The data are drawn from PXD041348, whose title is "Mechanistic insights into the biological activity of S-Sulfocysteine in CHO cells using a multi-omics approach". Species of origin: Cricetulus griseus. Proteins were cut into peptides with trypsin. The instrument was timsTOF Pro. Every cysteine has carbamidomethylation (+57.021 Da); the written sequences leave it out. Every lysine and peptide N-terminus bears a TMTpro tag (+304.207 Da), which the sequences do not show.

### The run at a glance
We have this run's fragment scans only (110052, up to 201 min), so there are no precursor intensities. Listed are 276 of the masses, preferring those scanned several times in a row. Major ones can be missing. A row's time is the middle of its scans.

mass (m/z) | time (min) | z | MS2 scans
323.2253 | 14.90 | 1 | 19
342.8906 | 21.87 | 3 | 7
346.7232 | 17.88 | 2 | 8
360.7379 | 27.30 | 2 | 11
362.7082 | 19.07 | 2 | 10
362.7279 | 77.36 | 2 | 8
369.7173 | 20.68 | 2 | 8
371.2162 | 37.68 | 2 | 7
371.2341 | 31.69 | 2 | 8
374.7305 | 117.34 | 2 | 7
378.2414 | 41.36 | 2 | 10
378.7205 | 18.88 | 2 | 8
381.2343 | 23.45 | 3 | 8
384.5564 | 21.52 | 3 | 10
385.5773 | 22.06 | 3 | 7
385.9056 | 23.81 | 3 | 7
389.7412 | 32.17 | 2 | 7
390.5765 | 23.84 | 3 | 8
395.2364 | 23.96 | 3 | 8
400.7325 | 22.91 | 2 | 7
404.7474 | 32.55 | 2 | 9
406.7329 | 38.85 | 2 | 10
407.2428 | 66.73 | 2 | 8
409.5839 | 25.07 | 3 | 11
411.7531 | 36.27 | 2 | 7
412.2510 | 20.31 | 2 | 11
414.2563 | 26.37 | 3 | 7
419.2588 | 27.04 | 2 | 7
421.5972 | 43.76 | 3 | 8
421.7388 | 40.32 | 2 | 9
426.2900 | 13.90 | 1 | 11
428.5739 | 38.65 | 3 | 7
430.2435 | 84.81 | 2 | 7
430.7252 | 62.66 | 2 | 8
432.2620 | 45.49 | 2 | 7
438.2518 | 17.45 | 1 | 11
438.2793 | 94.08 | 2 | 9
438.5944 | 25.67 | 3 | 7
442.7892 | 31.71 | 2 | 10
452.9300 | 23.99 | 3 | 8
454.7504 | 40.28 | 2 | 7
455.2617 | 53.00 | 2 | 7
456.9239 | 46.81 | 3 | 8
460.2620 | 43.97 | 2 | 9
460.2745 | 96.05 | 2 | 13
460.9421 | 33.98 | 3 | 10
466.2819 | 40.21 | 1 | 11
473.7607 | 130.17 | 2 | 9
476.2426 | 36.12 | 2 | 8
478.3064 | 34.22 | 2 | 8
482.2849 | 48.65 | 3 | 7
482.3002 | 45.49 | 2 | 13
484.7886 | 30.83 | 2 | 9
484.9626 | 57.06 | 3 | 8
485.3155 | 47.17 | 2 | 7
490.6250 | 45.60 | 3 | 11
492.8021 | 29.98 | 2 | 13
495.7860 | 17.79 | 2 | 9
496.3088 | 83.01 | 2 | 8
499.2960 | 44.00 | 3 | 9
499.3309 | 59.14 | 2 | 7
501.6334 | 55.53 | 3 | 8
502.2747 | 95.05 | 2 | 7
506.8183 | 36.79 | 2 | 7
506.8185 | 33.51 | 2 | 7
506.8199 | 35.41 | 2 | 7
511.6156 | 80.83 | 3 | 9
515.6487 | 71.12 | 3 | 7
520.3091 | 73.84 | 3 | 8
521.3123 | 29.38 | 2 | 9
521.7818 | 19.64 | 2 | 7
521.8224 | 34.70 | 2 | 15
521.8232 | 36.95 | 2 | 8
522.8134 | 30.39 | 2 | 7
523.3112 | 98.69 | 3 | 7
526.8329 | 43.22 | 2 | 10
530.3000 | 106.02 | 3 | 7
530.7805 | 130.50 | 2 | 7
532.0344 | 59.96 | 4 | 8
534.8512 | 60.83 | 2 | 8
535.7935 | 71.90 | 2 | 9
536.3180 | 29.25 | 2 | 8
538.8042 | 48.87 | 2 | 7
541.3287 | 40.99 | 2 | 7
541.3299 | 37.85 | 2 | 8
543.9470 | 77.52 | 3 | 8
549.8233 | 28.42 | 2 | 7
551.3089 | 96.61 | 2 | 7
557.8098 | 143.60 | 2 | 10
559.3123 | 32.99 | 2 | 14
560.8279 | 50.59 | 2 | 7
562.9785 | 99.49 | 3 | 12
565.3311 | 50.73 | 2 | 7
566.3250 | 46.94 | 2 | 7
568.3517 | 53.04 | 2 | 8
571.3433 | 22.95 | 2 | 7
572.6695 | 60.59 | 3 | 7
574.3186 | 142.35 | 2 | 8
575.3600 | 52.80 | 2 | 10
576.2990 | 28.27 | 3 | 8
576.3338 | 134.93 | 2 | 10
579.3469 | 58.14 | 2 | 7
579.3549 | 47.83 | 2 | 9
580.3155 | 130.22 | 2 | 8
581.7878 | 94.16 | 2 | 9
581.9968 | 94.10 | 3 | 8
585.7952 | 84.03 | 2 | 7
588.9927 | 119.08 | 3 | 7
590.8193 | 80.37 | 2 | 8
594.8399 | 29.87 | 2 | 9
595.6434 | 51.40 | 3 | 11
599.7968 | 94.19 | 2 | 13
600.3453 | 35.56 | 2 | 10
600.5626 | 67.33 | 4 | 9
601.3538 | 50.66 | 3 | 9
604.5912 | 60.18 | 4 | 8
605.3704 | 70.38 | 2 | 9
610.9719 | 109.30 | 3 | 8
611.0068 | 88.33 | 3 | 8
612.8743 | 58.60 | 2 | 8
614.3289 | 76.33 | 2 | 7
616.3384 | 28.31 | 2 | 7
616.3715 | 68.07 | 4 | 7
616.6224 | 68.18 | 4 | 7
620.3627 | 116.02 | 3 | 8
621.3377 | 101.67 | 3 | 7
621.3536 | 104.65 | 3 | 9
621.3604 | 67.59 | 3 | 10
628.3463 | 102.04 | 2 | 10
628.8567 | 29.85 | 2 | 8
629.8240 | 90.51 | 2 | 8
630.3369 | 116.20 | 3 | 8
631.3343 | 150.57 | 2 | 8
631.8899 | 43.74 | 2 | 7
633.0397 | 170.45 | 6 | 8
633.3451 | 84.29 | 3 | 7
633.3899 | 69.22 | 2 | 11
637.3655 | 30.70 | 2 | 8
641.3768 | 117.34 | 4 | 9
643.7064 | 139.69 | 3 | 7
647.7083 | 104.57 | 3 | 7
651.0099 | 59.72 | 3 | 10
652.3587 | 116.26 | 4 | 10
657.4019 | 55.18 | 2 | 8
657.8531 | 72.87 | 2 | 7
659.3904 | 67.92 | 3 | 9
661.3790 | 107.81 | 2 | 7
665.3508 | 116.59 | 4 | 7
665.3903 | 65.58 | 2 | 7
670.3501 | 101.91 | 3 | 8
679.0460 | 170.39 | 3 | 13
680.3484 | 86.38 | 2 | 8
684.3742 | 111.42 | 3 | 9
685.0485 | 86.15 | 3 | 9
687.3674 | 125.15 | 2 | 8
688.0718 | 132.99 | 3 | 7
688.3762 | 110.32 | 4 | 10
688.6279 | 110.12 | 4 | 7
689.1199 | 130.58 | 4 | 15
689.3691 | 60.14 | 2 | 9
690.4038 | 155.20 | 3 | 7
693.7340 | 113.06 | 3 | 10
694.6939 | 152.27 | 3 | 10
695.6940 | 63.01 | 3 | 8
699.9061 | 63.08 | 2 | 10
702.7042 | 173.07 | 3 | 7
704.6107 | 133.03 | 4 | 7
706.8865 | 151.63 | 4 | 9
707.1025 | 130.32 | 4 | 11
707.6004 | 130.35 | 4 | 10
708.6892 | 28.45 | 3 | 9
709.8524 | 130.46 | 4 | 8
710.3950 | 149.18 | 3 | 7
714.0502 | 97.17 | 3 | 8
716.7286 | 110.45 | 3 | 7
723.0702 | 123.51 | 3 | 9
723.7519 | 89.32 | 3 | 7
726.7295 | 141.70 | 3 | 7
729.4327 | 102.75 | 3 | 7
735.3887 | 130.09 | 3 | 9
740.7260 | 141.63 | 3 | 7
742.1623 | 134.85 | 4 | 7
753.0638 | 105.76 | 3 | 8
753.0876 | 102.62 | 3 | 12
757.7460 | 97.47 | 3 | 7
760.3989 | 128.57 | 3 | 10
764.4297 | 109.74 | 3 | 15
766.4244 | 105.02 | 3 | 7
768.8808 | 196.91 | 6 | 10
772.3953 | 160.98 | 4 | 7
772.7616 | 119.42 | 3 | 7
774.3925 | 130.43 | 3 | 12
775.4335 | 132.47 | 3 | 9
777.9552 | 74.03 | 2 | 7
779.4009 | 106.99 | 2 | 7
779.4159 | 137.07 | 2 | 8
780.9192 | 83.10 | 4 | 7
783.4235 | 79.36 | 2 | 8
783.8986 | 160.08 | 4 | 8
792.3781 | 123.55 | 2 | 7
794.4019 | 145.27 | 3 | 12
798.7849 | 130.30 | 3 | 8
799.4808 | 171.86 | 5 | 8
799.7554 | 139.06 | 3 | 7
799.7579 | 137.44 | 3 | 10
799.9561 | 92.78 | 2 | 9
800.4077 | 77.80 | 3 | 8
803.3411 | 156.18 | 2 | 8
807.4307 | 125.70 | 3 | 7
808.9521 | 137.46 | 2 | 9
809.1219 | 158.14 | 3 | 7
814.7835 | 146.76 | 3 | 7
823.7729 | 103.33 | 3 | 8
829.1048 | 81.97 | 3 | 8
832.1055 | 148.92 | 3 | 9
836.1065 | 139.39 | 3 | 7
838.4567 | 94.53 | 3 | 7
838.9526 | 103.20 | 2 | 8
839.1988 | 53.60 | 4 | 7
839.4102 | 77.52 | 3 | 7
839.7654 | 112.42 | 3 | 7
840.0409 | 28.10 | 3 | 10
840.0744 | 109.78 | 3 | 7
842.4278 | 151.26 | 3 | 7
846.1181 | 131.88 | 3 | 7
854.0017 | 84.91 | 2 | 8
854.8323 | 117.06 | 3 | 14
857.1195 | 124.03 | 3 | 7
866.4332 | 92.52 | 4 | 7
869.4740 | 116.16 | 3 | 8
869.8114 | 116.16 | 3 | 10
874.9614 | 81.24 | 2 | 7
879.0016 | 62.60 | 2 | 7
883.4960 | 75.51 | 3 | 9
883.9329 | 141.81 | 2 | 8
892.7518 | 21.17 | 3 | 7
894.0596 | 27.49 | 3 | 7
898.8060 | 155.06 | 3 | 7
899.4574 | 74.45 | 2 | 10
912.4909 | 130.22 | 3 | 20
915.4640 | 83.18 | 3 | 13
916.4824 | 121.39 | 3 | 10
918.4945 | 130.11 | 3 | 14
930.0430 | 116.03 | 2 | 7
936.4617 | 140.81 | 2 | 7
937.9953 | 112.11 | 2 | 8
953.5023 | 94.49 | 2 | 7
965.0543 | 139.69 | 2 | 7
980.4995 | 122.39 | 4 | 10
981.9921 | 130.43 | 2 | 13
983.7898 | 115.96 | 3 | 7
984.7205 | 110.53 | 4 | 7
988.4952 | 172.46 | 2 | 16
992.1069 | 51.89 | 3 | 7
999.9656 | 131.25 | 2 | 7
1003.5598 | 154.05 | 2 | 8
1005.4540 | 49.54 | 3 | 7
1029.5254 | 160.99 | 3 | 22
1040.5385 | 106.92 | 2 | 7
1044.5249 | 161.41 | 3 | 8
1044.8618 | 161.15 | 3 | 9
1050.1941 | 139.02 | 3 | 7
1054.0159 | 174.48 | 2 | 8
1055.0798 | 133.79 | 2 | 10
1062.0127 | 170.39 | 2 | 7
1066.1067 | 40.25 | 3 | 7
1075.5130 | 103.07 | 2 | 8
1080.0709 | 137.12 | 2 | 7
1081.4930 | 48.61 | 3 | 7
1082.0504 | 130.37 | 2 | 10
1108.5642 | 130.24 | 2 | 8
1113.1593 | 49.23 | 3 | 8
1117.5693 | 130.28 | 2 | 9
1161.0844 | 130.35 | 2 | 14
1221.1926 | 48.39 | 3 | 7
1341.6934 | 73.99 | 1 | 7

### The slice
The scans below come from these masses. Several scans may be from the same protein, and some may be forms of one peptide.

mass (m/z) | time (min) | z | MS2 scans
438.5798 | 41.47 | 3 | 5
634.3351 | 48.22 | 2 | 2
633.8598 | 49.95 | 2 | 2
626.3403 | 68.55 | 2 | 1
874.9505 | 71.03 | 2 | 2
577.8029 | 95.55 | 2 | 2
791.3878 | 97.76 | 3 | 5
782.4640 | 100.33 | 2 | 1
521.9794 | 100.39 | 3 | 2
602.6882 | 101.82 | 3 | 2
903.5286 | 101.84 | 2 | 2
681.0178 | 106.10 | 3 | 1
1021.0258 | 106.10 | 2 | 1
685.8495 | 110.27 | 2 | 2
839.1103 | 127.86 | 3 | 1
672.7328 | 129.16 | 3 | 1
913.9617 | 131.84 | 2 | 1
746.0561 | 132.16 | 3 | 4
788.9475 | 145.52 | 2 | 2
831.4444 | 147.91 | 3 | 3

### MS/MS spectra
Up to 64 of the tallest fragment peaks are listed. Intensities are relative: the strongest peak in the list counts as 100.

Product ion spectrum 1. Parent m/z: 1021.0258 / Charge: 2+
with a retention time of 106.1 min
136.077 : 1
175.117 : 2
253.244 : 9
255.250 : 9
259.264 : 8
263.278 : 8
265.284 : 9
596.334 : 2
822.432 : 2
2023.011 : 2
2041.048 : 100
Annotated peaks: y1 175.117, b2 596.334, b4 822.432, parent 2041.048, immonium Y 136.077
Best hit: YQPEQPNLVYQMAR (prob. 0.60)
Source protein: Solute carrier family 7 (cationic amino acid transporter, y+ system), member 1 (Slc7a1, A0A8C2QLB8), if the peptide is right

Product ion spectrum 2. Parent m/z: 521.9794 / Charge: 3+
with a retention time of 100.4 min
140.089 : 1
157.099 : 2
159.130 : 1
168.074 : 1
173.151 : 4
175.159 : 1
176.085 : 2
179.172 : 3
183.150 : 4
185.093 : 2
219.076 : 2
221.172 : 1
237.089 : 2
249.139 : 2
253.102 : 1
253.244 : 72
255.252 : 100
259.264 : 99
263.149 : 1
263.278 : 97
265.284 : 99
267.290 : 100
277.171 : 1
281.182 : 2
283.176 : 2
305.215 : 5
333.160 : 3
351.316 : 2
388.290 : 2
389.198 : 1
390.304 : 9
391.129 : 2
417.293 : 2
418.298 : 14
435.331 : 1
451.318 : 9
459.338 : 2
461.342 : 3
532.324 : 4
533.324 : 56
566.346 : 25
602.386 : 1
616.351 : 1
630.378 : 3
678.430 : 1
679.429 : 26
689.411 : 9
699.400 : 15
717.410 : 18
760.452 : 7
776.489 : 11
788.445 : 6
Annotated peaks: y1 451.318, y2 566.346, y3 679.429, y4 776.489, b1 418.298, b2 533.324, b3 630.378, b4 717.410, b5 788.445, b4-H2O 699.400, a1 390.304, a3 602.386, a4 689.411, a5 760.452, whole tag 305.215
Best hit: IDPSAPLDK (prob. 0.99)
Source protein: S-(hydroxymethyl)glutathione dehydrogenase (Adh5, A0A061ILB4)

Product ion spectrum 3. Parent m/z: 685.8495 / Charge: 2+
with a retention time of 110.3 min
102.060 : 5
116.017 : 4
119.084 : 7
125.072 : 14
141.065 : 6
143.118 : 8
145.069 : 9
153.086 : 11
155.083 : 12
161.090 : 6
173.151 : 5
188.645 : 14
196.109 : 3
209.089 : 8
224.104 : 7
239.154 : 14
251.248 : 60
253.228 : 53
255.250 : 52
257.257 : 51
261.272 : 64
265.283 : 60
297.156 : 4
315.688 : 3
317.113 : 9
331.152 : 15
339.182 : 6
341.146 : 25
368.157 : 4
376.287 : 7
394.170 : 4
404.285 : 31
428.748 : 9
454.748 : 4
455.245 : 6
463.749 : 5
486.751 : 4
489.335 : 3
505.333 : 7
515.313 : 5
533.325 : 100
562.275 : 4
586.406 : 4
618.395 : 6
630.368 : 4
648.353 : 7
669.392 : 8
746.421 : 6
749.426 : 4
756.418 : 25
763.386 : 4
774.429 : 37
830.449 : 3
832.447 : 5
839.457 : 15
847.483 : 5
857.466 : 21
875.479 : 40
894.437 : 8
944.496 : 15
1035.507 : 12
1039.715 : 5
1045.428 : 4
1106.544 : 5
Annotated peaks: b1 404.285, b2 533.325, b3 630.368, b5 774.429, b6 875.479, b7 1035.507, b8 1106.544, b2-H2O 515.313, b4-H2O 669.392, b5-H2O 756.418, b6-H2O 857.466, a1 376.287, a2 505.333, a6 847.483
Best hit: VEPGSTCAVF (prob. 0.99)
Source protein: S-(hydroxymethyl)glutathione dehydrogenase (Adh5, A0A061ILB4)

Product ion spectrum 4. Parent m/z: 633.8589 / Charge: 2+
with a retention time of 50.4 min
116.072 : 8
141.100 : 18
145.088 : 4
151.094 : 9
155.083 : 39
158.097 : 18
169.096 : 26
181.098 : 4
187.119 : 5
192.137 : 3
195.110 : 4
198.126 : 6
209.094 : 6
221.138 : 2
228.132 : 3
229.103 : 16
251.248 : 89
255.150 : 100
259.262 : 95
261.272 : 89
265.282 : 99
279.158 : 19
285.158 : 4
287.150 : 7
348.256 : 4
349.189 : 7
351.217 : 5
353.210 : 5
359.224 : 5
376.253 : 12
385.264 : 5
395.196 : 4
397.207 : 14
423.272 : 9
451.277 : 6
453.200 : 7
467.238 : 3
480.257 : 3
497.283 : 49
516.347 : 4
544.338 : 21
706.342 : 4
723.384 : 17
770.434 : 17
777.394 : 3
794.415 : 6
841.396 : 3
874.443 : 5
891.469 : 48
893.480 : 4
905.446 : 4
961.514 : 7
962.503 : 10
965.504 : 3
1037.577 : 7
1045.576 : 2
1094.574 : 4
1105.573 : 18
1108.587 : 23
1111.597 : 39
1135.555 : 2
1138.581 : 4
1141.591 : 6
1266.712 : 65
Annotated peaks: y5 497.283, y7 723.384, y8 794.415, y9 891.469, b1 376.253, b3 544.338, b5 770.434, y2-NH3 255.150, y5-NH3 480.257, y7-NH3 706.342, y8-NH3 777.394, y9-NH3 874.443, a1 348.256, a3 516.347, parent 1266.712
Best hit: APAPEPGAPR (prob. 0.90)
Source protein: Ran-binding protein 3 (Ranbp3, A0A8C2MWX0)

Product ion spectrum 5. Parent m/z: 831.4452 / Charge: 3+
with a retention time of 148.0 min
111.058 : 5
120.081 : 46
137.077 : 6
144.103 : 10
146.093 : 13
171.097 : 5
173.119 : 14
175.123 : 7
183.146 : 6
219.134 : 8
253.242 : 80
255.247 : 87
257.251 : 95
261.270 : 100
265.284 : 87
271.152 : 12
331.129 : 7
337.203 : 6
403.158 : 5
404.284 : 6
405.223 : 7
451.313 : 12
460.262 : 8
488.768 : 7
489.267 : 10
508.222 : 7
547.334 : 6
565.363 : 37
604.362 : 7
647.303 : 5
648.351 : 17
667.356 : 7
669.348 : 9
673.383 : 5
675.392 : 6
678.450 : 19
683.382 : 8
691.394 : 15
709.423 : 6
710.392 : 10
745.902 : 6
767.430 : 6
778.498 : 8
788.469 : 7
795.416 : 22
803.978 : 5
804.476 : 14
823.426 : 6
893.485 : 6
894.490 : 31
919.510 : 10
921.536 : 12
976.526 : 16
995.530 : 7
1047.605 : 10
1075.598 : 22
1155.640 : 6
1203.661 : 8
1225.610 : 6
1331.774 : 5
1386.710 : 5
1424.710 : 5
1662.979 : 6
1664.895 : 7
Annotated peaks: y1 451.313, y2 565.363, y3 678.450, y5 921.536, y7 1155.640, b1 404.284, b3 648.351, b4 795.416, b5 894.490, b6 995.530, b10 1424.710, y9-NH3++ 683.382, a4 767.430, immonium F 120.081
Best hit: VDEFVTDNLSFDQINK (prob. 0.99)
Source protein: S-(hydroxymethyl)glutathione dehydrogenase (Adh5, A0A061ILB4)

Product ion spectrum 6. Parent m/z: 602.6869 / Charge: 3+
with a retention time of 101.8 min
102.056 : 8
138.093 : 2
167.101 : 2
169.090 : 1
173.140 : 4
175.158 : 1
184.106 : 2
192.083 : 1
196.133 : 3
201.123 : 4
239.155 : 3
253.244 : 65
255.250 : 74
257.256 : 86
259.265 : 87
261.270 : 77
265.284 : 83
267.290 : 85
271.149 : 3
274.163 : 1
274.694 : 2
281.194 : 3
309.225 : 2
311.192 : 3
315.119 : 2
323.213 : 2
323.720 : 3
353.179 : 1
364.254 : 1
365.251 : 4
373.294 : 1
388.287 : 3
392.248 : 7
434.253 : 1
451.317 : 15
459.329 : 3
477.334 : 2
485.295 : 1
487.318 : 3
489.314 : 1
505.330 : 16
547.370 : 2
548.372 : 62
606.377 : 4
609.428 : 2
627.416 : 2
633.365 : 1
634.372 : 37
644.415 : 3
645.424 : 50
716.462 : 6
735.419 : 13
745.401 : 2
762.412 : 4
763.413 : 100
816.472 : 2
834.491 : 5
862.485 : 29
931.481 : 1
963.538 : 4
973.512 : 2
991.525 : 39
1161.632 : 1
Annotated peaks: y1 451.317, y2 548.372, y3 645.424, y3++ 323.213, y4 716.462, b1 392.248, b2 505.330, b3 634.372, b4 763.413, b5 862.485, b6 991.525, b8 1161.632, y3-H2O 627.416, b2-H2O 487.318, b4-H2O 745.401, b6-H2O 973.512, a1 364.254, a2 477.334, a3 606.377, a4 735.419, a5 834.491, immonium E 102.056
Best hit: SIEEVEVAPPK (prob. 0.99)
Source protein: S-(hydroxymethyl)glutathione dehydrogenase (Adh5, A0A061ILB4)

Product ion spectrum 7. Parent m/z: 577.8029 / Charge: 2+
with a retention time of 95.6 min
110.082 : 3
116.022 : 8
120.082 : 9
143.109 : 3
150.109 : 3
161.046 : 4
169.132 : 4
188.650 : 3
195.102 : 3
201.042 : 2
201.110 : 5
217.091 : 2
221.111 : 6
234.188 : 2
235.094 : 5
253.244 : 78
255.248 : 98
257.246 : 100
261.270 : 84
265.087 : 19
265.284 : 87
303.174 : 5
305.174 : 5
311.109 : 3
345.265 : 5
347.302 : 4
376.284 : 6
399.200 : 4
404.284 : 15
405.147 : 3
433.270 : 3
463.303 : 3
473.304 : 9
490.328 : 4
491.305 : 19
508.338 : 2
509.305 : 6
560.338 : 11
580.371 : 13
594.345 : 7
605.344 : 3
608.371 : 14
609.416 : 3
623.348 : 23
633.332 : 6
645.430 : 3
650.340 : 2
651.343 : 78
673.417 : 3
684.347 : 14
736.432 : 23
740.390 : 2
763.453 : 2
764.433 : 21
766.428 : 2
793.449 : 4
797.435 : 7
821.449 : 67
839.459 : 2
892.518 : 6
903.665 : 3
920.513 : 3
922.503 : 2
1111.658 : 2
Annotated peaks: y2 235.094, b1 404.284, b3 651.343, b4 764.433, b5 821.449, b6 920.513, b2-H2O 473.304, b3-H2O 633.332, a1 376.284, a3 623.348, a4 736.432
Best hit: VSCLGVTD (prob. 0.95)
Source protein: Guanine nucleotide binding protein (G protein), beta 2 (Gnb2, A0A8C2MIA9)

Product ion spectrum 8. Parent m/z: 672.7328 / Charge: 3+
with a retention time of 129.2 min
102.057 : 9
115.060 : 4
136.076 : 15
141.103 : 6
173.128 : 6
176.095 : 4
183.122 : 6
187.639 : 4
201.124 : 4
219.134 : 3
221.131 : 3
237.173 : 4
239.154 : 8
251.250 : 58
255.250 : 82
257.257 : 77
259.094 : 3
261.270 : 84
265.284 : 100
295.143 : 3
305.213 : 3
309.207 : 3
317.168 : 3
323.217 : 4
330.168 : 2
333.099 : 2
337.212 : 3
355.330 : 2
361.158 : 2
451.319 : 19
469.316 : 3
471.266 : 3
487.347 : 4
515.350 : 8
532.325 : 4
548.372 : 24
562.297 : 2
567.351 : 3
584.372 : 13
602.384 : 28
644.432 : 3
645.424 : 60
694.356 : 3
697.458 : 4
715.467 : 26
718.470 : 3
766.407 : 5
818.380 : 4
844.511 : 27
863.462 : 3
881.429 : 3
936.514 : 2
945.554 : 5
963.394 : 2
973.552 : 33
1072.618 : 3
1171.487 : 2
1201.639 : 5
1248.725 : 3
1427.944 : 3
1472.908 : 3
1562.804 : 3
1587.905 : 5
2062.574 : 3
Compared with scan 6, the neutral mass is about 210.14 Da heavier. Shared peaks include that scan's y1, y2, y3 and y3++. Shifted by that mass: that scan's b1 to 602.384 (b3 here), b2 to 715.467 (b4 here), b3 to 844.511 (b5 here), b4 to 973.552 (b6 here), b5 to 1072.618 (b7 here).
Annotated peaks: y1 451.319, y2 548.372, y3 645.424, y3++ 323.217, b2 515.350, b3 602.384, b4 715.467, b5 844.511, b6 973.552, b7 1072.618, b3-H2O 584.372, b4-H2O 697.458, a6 945.554, internal-SIE 330.168, whole tag 305.213
Best hit: PLSIEEVEVAPPK (prob. 0.99)
Source protein: S-(hydroxymethyl)glutathione dehydrogenase (Adh5, A0A061ILB4)

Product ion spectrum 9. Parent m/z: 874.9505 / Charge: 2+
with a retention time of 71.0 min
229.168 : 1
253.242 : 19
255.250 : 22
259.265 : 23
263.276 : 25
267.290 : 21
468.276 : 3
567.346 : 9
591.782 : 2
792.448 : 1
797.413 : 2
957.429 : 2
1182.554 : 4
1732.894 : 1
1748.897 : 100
Annotated peaks: y4 797.413, y7 1182.554, y7++ 591.782, b1 468.276, b2 567.346, b4 792.448, parent 1748.897
Best hit: YVPQCGECK (prob. 0.90)
Source protein: S-(hydroxymethyl)glutathione dehydrogenase (Adh5, A0A061ILB4)

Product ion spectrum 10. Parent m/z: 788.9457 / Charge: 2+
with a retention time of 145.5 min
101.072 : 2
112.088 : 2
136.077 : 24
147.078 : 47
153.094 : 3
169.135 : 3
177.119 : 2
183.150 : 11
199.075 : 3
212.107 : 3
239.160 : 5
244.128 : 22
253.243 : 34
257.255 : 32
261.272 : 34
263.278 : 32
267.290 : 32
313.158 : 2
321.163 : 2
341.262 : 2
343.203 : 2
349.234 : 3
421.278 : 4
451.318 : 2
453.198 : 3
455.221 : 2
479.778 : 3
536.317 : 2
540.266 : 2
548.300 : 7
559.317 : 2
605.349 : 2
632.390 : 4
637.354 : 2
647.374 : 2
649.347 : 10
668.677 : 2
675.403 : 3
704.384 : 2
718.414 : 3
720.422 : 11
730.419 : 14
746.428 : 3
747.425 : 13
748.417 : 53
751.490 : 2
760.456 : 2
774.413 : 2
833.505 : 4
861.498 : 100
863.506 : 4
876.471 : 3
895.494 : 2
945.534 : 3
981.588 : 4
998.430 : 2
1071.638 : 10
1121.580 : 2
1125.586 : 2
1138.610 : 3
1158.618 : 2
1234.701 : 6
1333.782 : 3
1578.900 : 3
Annotated peaks: y1 147.078, y2 244.128, y3 343.203, b3 548.300, b4 649.347, b5 748.417, b6 861.498, b8 1071.638, b9 1234.701, b10 1333.782, a5 720.422, a6 833.505, immonium Q 101.072, immonium Y 136.077
Best hit: AGDTVIPLYVPQ (prob. 0.99)
Source protein: S-(hydroxymethyl)glutathione dehydrogenase (Adh5, A0A061ILB4)

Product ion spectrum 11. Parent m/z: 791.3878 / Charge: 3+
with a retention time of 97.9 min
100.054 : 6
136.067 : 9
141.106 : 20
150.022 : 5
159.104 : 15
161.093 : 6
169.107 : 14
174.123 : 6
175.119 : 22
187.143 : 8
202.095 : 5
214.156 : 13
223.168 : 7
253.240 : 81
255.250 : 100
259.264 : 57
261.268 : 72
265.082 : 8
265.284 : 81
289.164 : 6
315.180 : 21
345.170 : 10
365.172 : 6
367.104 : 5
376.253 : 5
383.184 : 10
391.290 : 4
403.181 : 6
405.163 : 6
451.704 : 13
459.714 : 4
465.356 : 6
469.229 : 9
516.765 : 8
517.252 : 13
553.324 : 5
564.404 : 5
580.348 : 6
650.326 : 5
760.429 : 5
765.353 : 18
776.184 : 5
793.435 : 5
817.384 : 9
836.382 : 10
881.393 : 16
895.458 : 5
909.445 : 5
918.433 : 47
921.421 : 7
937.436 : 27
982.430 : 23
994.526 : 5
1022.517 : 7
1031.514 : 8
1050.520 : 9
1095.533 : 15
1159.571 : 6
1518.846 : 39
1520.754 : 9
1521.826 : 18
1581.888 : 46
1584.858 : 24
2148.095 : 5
Annotated peaks: y1 175.119, y9 982.430, b1 376.253, b3 650.326, b4 765.353, b5 836.382, b6 937.436, b7 1050.520, y8-CH4SO 817.384, y9-CH4SO 918.433, y10-CH4SO 1031.514, y11-CH4SO 1159.571, a6 909.445
Best hit: ACNDATLVQITSNM(ox)DSVGR (prob. 0.90)
Source protein: a variant or close relative of Guanine nucleotide binding protein (G protein), beta 2 (Gnb2, A0A8C2MIA9)

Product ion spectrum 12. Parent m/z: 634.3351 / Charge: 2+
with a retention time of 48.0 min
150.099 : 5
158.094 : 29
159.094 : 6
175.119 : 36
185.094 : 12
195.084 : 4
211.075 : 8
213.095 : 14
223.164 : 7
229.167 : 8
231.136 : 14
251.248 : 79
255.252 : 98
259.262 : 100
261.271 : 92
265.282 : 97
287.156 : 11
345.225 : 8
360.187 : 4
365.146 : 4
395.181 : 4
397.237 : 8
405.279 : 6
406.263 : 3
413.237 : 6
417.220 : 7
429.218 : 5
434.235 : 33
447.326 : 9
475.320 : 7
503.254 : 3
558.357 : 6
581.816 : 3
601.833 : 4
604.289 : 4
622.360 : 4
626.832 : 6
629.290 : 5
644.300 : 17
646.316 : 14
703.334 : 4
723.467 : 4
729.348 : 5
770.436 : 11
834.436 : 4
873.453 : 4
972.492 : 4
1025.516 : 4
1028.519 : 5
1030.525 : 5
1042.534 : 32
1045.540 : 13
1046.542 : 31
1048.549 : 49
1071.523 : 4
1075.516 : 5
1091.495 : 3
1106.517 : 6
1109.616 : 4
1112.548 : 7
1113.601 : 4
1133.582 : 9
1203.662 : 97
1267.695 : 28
Annotated peaks: y1 175.119, y4 434.235, y6 646.316, b2 475.320, b3 622.360, b5 834.436, y1-NH3 158.094, y3-NH3 360.187, y6-NH3 629.290, y7-CH4SO 729.348, b3-CH4SO 558.357, b5-CH4SO 770.436, b6-H2O 873.453, a2 447.326
Best hit: GLM(ox)PDGTTR (prob. 0.90)
Source protein: S-(hydroxymethyl)glutathione dehydrogenase (Adh5, A0A061ILB4)

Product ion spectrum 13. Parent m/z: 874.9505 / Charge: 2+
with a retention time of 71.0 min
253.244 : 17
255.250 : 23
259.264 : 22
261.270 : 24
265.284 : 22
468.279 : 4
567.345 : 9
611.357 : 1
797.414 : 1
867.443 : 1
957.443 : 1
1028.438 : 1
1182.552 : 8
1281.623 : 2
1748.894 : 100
The same precursor as scan 9 and at about the same time. Shared peaks include scan 9's b1, b2, y4 and y7.
Annotated peaks: y4 797.414, y5 957.443, y7 1182.552, y8 1281.623, b1 468.279, b2 567.345, parent 1748.894
Best hit: YVPQCGECK (prob. 0.90)
Source protein: S-(hydroxymethyl)glutathione dehydrogenase (Adh5, A0A061ILB4)

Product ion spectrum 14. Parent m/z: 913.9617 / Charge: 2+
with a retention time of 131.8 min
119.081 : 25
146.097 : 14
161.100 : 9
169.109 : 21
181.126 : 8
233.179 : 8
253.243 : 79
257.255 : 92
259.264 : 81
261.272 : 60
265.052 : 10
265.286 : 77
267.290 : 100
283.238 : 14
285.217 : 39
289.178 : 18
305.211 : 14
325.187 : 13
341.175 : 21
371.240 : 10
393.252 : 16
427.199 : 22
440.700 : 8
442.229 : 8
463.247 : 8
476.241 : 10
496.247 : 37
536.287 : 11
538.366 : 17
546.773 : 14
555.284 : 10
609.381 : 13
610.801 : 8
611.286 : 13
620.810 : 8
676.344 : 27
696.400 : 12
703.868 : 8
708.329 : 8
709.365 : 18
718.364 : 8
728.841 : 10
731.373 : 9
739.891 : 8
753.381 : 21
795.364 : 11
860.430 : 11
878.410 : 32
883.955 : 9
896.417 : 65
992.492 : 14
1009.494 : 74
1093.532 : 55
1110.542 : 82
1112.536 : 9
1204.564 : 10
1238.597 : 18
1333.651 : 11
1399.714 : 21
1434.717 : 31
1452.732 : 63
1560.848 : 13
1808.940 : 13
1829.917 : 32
Annotated peaks: y5 476.241, b2 536.287, b4 708.329, b5 795.364, b6 896.417, b7 1009.494, b8 1110.542, b9 1238.597, b11 1452.732, b6-H2O 878.410, b11-H2O 1434.717
Best hit: ACGDSTLTQITAGLD (prob. 0.99)
Source protein: Guanine nucleotide binding protein (G protein), beta 2 (Gnb2, A0A8C2MIA9)

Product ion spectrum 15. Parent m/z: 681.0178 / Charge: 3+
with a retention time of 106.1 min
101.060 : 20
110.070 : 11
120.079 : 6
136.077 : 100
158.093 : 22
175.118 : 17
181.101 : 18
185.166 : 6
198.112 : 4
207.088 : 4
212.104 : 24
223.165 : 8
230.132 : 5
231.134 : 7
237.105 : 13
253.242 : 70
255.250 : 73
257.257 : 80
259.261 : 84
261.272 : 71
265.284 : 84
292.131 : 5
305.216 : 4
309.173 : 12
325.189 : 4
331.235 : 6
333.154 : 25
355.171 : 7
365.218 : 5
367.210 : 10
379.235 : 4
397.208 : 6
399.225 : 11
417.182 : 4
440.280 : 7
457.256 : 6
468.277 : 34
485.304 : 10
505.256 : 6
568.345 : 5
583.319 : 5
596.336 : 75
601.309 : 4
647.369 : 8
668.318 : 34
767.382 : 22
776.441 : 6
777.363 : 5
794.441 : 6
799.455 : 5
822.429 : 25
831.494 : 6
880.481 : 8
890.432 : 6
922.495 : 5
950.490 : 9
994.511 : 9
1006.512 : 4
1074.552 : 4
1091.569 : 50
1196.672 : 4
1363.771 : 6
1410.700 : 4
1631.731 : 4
Annotated peaks: y1 175.118, y4 505.256, y5 668.318, y6 767.382, y7 880.481, y8 994.511, y9 1091.569, b1 468.277, b2 596.336, b4 822.429, b5 950.490, y1-NH3 158.093, y9-NH3 1074.552, a1 440.280, a2 568.345, a4 794.441, a5 922.495, internal-PNL 325.189, immonium Y 136.077, whole tag 305.216
Best hit: YQPEQPNLVYQMAR (prob. 0.99)
Source protein: Solute carrier family 7 (cationic amino acid transporter, y+ system), member 1 (Slc7a1, A0A8C2QLB8)

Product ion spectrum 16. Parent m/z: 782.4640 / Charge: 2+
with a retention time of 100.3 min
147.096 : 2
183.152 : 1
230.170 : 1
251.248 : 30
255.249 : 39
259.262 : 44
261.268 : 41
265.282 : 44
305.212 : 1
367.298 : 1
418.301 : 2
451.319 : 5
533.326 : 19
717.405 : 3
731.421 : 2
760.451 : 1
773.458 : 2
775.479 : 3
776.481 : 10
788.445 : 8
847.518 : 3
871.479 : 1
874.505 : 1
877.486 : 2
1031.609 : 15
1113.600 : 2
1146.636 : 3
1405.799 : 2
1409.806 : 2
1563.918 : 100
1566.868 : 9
The same neutral mass as scan 2, at another charge and at about the same time. The peaks in common include that scan's b1, b2, b4, b5, y1 and y4.
Annotated peaks: y1 451.319, y4 776.481, y5 847.518, y7 1031.609, y8 1146.636, b1 418.301, b2 533.326, b4 717.405, b5 788.445, b8 1113.600, a5 760.451, parent-H2O++ 773.458, parent 1563.918, whole tag 305.212
Best hit: IDPSAPLDK (prob. 0.99)
Source protein: S-(hydroxymethyl)glutathione dehydrogenase (Adh5, A0A061ILB4)

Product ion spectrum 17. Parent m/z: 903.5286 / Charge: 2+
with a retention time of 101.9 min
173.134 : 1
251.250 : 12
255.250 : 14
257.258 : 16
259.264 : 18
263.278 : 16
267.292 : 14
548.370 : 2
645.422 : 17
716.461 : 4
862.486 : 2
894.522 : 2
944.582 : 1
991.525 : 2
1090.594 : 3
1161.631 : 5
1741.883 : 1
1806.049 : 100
Same neutral mass as scan 6, at another charge and at about the same time. Recurring here: that scan's b5, b6, b8, y2, y3 and y4.
Annotated peaks: y2 548.370, y3 645.422, y4 716.461, y6 944.582, b5 862.486, b6 991.525, b7 1090.594, b8 1161.631, parent-H2O++ 894.522, parent 1806.049
Best hit: SIEEVEVAPPK (prob. 0.99)
Source protein: S-(hydroxymethyl)glutathione dehydrogenase (Adh5, A0A061ILB4)

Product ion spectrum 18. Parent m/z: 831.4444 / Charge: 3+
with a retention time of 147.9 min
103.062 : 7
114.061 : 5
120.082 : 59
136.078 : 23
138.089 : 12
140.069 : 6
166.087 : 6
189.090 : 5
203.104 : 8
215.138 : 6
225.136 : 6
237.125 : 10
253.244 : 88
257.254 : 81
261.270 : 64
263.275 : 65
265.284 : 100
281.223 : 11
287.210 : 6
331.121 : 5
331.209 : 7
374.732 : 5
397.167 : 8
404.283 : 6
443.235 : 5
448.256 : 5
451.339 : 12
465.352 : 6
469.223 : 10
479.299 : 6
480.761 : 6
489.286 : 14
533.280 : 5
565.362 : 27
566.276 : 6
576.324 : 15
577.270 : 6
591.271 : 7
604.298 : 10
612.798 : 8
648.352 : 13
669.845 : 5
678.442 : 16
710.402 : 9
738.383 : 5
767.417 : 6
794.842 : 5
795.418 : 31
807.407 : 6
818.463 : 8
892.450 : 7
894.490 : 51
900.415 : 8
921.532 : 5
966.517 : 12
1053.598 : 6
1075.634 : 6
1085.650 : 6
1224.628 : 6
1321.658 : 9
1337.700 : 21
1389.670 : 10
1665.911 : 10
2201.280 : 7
Same precursor as scan 5 and at about the same time. The peaks in common include scan 5's b1, b3, b4, b5, y2, y3 and y5.
Annotated peaks: y2 565.362, y3 678.442, y5 921.532, b1 404.283, b3 648.352, b4 795.418, b5 894.490, b9 1337.700, immonium F 120.082
Best hit: VDEFVTDNLSFDQINK (prob. 0.99)
Source protein: S-(hydroxymethyl)glutathione dehydrogenase (Adh5, A0A061ILB4)

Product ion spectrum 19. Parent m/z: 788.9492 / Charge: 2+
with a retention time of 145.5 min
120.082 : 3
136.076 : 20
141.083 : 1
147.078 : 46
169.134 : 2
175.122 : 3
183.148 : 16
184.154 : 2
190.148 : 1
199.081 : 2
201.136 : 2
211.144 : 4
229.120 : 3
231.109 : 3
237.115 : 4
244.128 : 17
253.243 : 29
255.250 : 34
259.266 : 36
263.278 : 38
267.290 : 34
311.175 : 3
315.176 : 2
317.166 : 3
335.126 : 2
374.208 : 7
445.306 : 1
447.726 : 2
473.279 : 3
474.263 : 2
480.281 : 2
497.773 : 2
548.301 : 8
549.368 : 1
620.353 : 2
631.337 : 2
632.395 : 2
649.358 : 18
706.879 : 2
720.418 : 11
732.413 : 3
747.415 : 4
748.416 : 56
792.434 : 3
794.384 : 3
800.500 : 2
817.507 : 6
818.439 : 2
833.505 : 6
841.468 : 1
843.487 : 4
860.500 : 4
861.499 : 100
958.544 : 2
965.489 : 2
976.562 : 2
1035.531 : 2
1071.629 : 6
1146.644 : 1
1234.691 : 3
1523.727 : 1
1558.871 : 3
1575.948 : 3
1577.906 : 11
Same precursor as scan 10 and at about the same time. The peaks in common include that scan's b3, b4, b5, b6, b8, b9, y1 and y2.
Annotated peaks: y1 147.078, y2 244.128, b3 548.301, b4 649.358, b5 748.416, b6 861.499, b7 958.544, b8 1071.629, b9 1234.691, b4-H2O 631.337, b6-H2O 843.487, a5 720.418, a6 833.505, internal-IP-CO 183.148, internal-IP 211.144, internal-PLY 374.208, internal-PLYV 473.279, immonium Y 136.076
Best hit: AGDTVIPLYVPQ (prob. 0.99)
Source protein: S-(hydroxymethyl)glutathione dehydrogenase (Adh5, A0A061ILB4)

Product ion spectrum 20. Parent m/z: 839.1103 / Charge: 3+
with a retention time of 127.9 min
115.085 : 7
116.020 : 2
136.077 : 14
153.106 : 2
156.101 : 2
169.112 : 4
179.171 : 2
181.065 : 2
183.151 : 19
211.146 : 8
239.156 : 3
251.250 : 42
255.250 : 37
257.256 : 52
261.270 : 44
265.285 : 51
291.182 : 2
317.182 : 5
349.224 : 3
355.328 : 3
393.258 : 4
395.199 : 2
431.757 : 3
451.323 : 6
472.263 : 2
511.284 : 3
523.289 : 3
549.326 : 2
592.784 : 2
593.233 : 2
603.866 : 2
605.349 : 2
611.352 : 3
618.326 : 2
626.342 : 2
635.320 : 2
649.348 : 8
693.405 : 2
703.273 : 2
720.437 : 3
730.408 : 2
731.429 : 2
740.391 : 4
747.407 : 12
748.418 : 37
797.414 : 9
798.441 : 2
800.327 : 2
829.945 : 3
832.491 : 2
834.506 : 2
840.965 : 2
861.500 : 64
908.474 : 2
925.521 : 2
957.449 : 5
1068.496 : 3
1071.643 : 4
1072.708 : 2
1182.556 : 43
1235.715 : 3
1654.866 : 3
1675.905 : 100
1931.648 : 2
Relative to scan 13, the neutral mass is about 766.42 Da heavier. The peaks in common include scan 13's y4, y5 and y7.
Annotated peaks: y1 451.323, y2 611.352, y3 740.391, y4 797.414, y5 957.449, y7 1182.556, b4 649.348, b5 748.418, b6 861.500, b8 1071.643, b5-H2O 730.408, immonium Y 136.077
Best hit: AGDTVIPLYVPQCGECK (prob. 0.99)
Source protein: S-(hydroxymethyl)glutathione dehydrogenase (Adh5, A0A061ILB4)

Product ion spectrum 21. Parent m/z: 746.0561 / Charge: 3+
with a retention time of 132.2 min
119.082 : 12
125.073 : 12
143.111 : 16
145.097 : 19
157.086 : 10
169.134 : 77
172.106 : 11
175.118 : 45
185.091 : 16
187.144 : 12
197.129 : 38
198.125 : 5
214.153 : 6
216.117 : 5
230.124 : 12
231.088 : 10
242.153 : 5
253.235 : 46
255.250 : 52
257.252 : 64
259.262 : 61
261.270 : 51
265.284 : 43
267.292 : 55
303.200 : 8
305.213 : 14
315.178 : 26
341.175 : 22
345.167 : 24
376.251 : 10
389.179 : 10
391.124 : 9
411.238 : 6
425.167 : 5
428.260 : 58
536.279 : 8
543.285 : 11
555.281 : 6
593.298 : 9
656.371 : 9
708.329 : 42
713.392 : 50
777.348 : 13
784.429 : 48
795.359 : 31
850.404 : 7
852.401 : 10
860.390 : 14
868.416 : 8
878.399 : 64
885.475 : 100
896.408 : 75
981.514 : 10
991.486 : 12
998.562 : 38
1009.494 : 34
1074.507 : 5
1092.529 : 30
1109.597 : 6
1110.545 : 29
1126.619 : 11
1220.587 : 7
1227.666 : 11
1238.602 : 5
Relative to scan 14, the neutral mass is about 409.24 Da heavier. The peaks in common include scan 14's b2, b4, b5, b6, b7, b8 and b9. Moved by the same mass: scan 14's y5 to 885.475 (y9 here).
Annotated peaks: y1 175.118, y4 428.260, y5 543.285, y6 656.371, y7 713.392, y8 784.429, y9 885.475, y10 998.562, y11 1126.619, y12 1227.666, b1 376.251, b2 536.279, b3 593.298, b4 708.329, b5 795.359, b6 896.408, b7 1009.494, b8 1110.545, b9 1238.602, y4-NH3 411.238, y11-NH3 1109.597, b5-H2O 777.348, b6-H2O 878.399, b7-H2O 991.486, b8-H2O 1092.529, b9-H2O 1220.587, a6 868.416, internal-PV-CO 169.134, internal-PV 197.129, whole tag 305.213
Best hit: ACGDSTLTQITAGLDPVGR (prob. 0.99)
Source protein: Guanine nucleotide binding protein (G protein), beta 2 (Gnb2, A0A8C2MIA9)

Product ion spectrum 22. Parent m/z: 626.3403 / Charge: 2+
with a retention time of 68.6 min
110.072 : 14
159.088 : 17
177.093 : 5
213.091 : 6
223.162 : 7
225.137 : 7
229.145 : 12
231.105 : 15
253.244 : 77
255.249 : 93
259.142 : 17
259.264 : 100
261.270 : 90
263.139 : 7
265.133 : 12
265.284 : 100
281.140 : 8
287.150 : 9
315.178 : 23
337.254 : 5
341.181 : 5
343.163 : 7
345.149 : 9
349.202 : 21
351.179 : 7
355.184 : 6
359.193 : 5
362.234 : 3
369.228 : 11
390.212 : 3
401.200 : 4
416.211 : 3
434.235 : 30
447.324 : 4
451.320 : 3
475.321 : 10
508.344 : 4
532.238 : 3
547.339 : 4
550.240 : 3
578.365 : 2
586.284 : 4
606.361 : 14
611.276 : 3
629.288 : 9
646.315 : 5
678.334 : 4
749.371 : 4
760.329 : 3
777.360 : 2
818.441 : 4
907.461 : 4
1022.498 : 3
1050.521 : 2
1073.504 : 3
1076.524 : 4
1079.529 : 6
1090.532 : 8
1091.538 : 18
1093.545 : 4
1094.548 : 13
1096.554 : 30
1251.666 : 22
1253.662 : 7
Relative to scan 12, this peptide measures about 15.99 Da lighter. Shared peaks include scan 12's b2, y4 and y6. Moved by the same mass: scan 12's b3 to 606.361, b5 to 818.441.
Annotated peaks: y4 434.235, y6 646.315, y7 777.360, b1 362.234, b2 475.321, b3 606.361, b5 818.441, y2-NH3 259.142, y5-NH3 532.238, y6-NH3 629.288, y7-NH3 760.329, a2 447.324, a3 578.365, parent 1251.666
Best hit: GLMPDGTTR (prob. 0.90)
Source protein: S-(hydroxymethyl)glutathione dehydrogenase (Adh5, A0A061ILB4)

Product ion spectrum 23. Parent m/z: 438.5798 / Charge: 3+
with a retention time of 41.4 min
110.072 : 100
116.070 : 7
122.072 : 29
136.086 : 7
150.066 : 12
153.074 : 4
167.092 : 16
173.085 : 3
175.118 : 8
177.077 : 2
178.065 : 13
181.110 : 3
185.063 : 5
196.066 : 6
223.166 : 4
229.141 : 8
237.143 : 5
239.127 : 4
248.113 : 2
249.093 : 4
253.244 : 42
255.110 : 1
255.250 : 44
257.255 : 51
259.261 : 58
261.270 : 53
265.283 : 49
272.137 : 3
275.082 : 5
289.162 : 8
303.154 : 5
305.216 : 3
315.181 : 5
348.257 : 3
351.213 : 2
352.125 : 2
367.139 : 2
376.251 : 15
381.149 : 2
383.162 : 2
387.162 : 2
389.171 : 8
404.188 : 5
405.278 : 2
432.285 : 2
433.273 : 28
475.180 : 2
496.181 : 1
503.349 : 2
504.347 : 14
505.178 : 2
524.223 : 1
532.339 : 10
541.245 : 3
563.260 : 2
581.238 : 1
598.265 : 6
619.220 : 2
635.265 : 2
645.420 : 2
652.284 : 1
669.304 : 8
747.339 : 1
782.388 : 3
Annotated peaks: y1 175.118, y2 289.162, y3 404.188, y4 541.245, y5 598.265, y6 669.304, y7 782.388, b1 376.251, b2 433.273, b3 532.339, b4 645.420, y2-NH3 272.137, y3-NH3 387.162, y4-NH3 524.223, y5-NH3 581.238, y6-NH3 652.284, a1 348.257, a2 405.278, a3 504.347, internal-AGHD 381.149, immonium H 110.072, whole tag 305.216
Best hit: AGVLAGHDNR (prob. 0.99)
Source protein: Guanine nucleotide binding protein (G protein), beta 2 (Gnb2, A0A8C2MIA9)

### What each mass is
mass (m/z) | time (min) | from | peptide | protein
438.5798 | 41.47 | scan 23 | AGVLAGHDNR | Gnb2
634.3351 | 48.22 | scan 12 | GLM(ox)PDGTTR | Adh5
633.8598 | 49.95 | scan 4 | APAPEPGAPR | Ranbp3
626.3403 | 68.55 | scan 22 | GLMPDGTTR | Adh5
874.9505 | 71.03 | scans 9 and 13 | YVPQCGECK | Adh5
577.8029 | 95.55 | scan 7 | VSCLGVTD | Gnb2
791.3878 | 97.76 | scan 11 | ACNDATLVQITSNM(ox)DSVGR | a variant or close relative of Gnb2
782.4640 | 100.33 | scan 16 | IDPSAPLDK | Adh5
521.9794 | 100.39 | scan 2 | IDPSAPLDK | Adh5
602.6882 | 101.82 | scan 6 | SIEEVEVAPPK | Adh5
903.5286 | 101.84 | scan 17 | SIEEVEVAPPK | Adh5
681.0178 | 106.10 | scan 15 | YQPEQPNLVYQMAR | Slc7a1
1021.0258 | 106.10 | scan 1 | YQPEQPNLVYQMAR (uncertain) | Slc7a1, if the peptide is right
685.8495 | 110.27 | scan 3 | VEPGSTCAVF | Adh5
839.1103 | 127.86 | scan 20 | AGDTVIPLYVPQCGECK | Adh5
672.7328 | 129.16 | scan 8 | PLSIEEVEVAPPK | Adh5
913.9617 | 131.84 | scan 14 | ACGDSTLTQITAGLD | Gnb2
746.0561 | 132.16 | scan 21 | ACGDSTLTQITAGLDPVGR | Gnb2
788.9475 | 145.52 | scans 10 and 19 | AGDTVIPLYVPQ | Adh5
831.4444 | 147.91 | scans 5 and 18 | VDEFVTDNLSFDQINK | Adh5

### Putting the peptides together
- Scans 2, 3, 5, 6, 8, 9, 10, 12, 13, 16, 17, 18, 19, 20 and 22: 9 peptides of S-(hydroxymethyl)glutathione dehydrogenase (Adh5, A0A061ILB4). These scans cover residues 19-31, 85-101, 121-129, 160-168, 189-198 and 342-357 of its 374 residues.
- Scans 7, 11, 14, 21 and 23: 5 peptides of Guanine nucleotide binding protein (G protein), beta 2 (Gnb2, A0A8C2MIA9) or of its close relatives.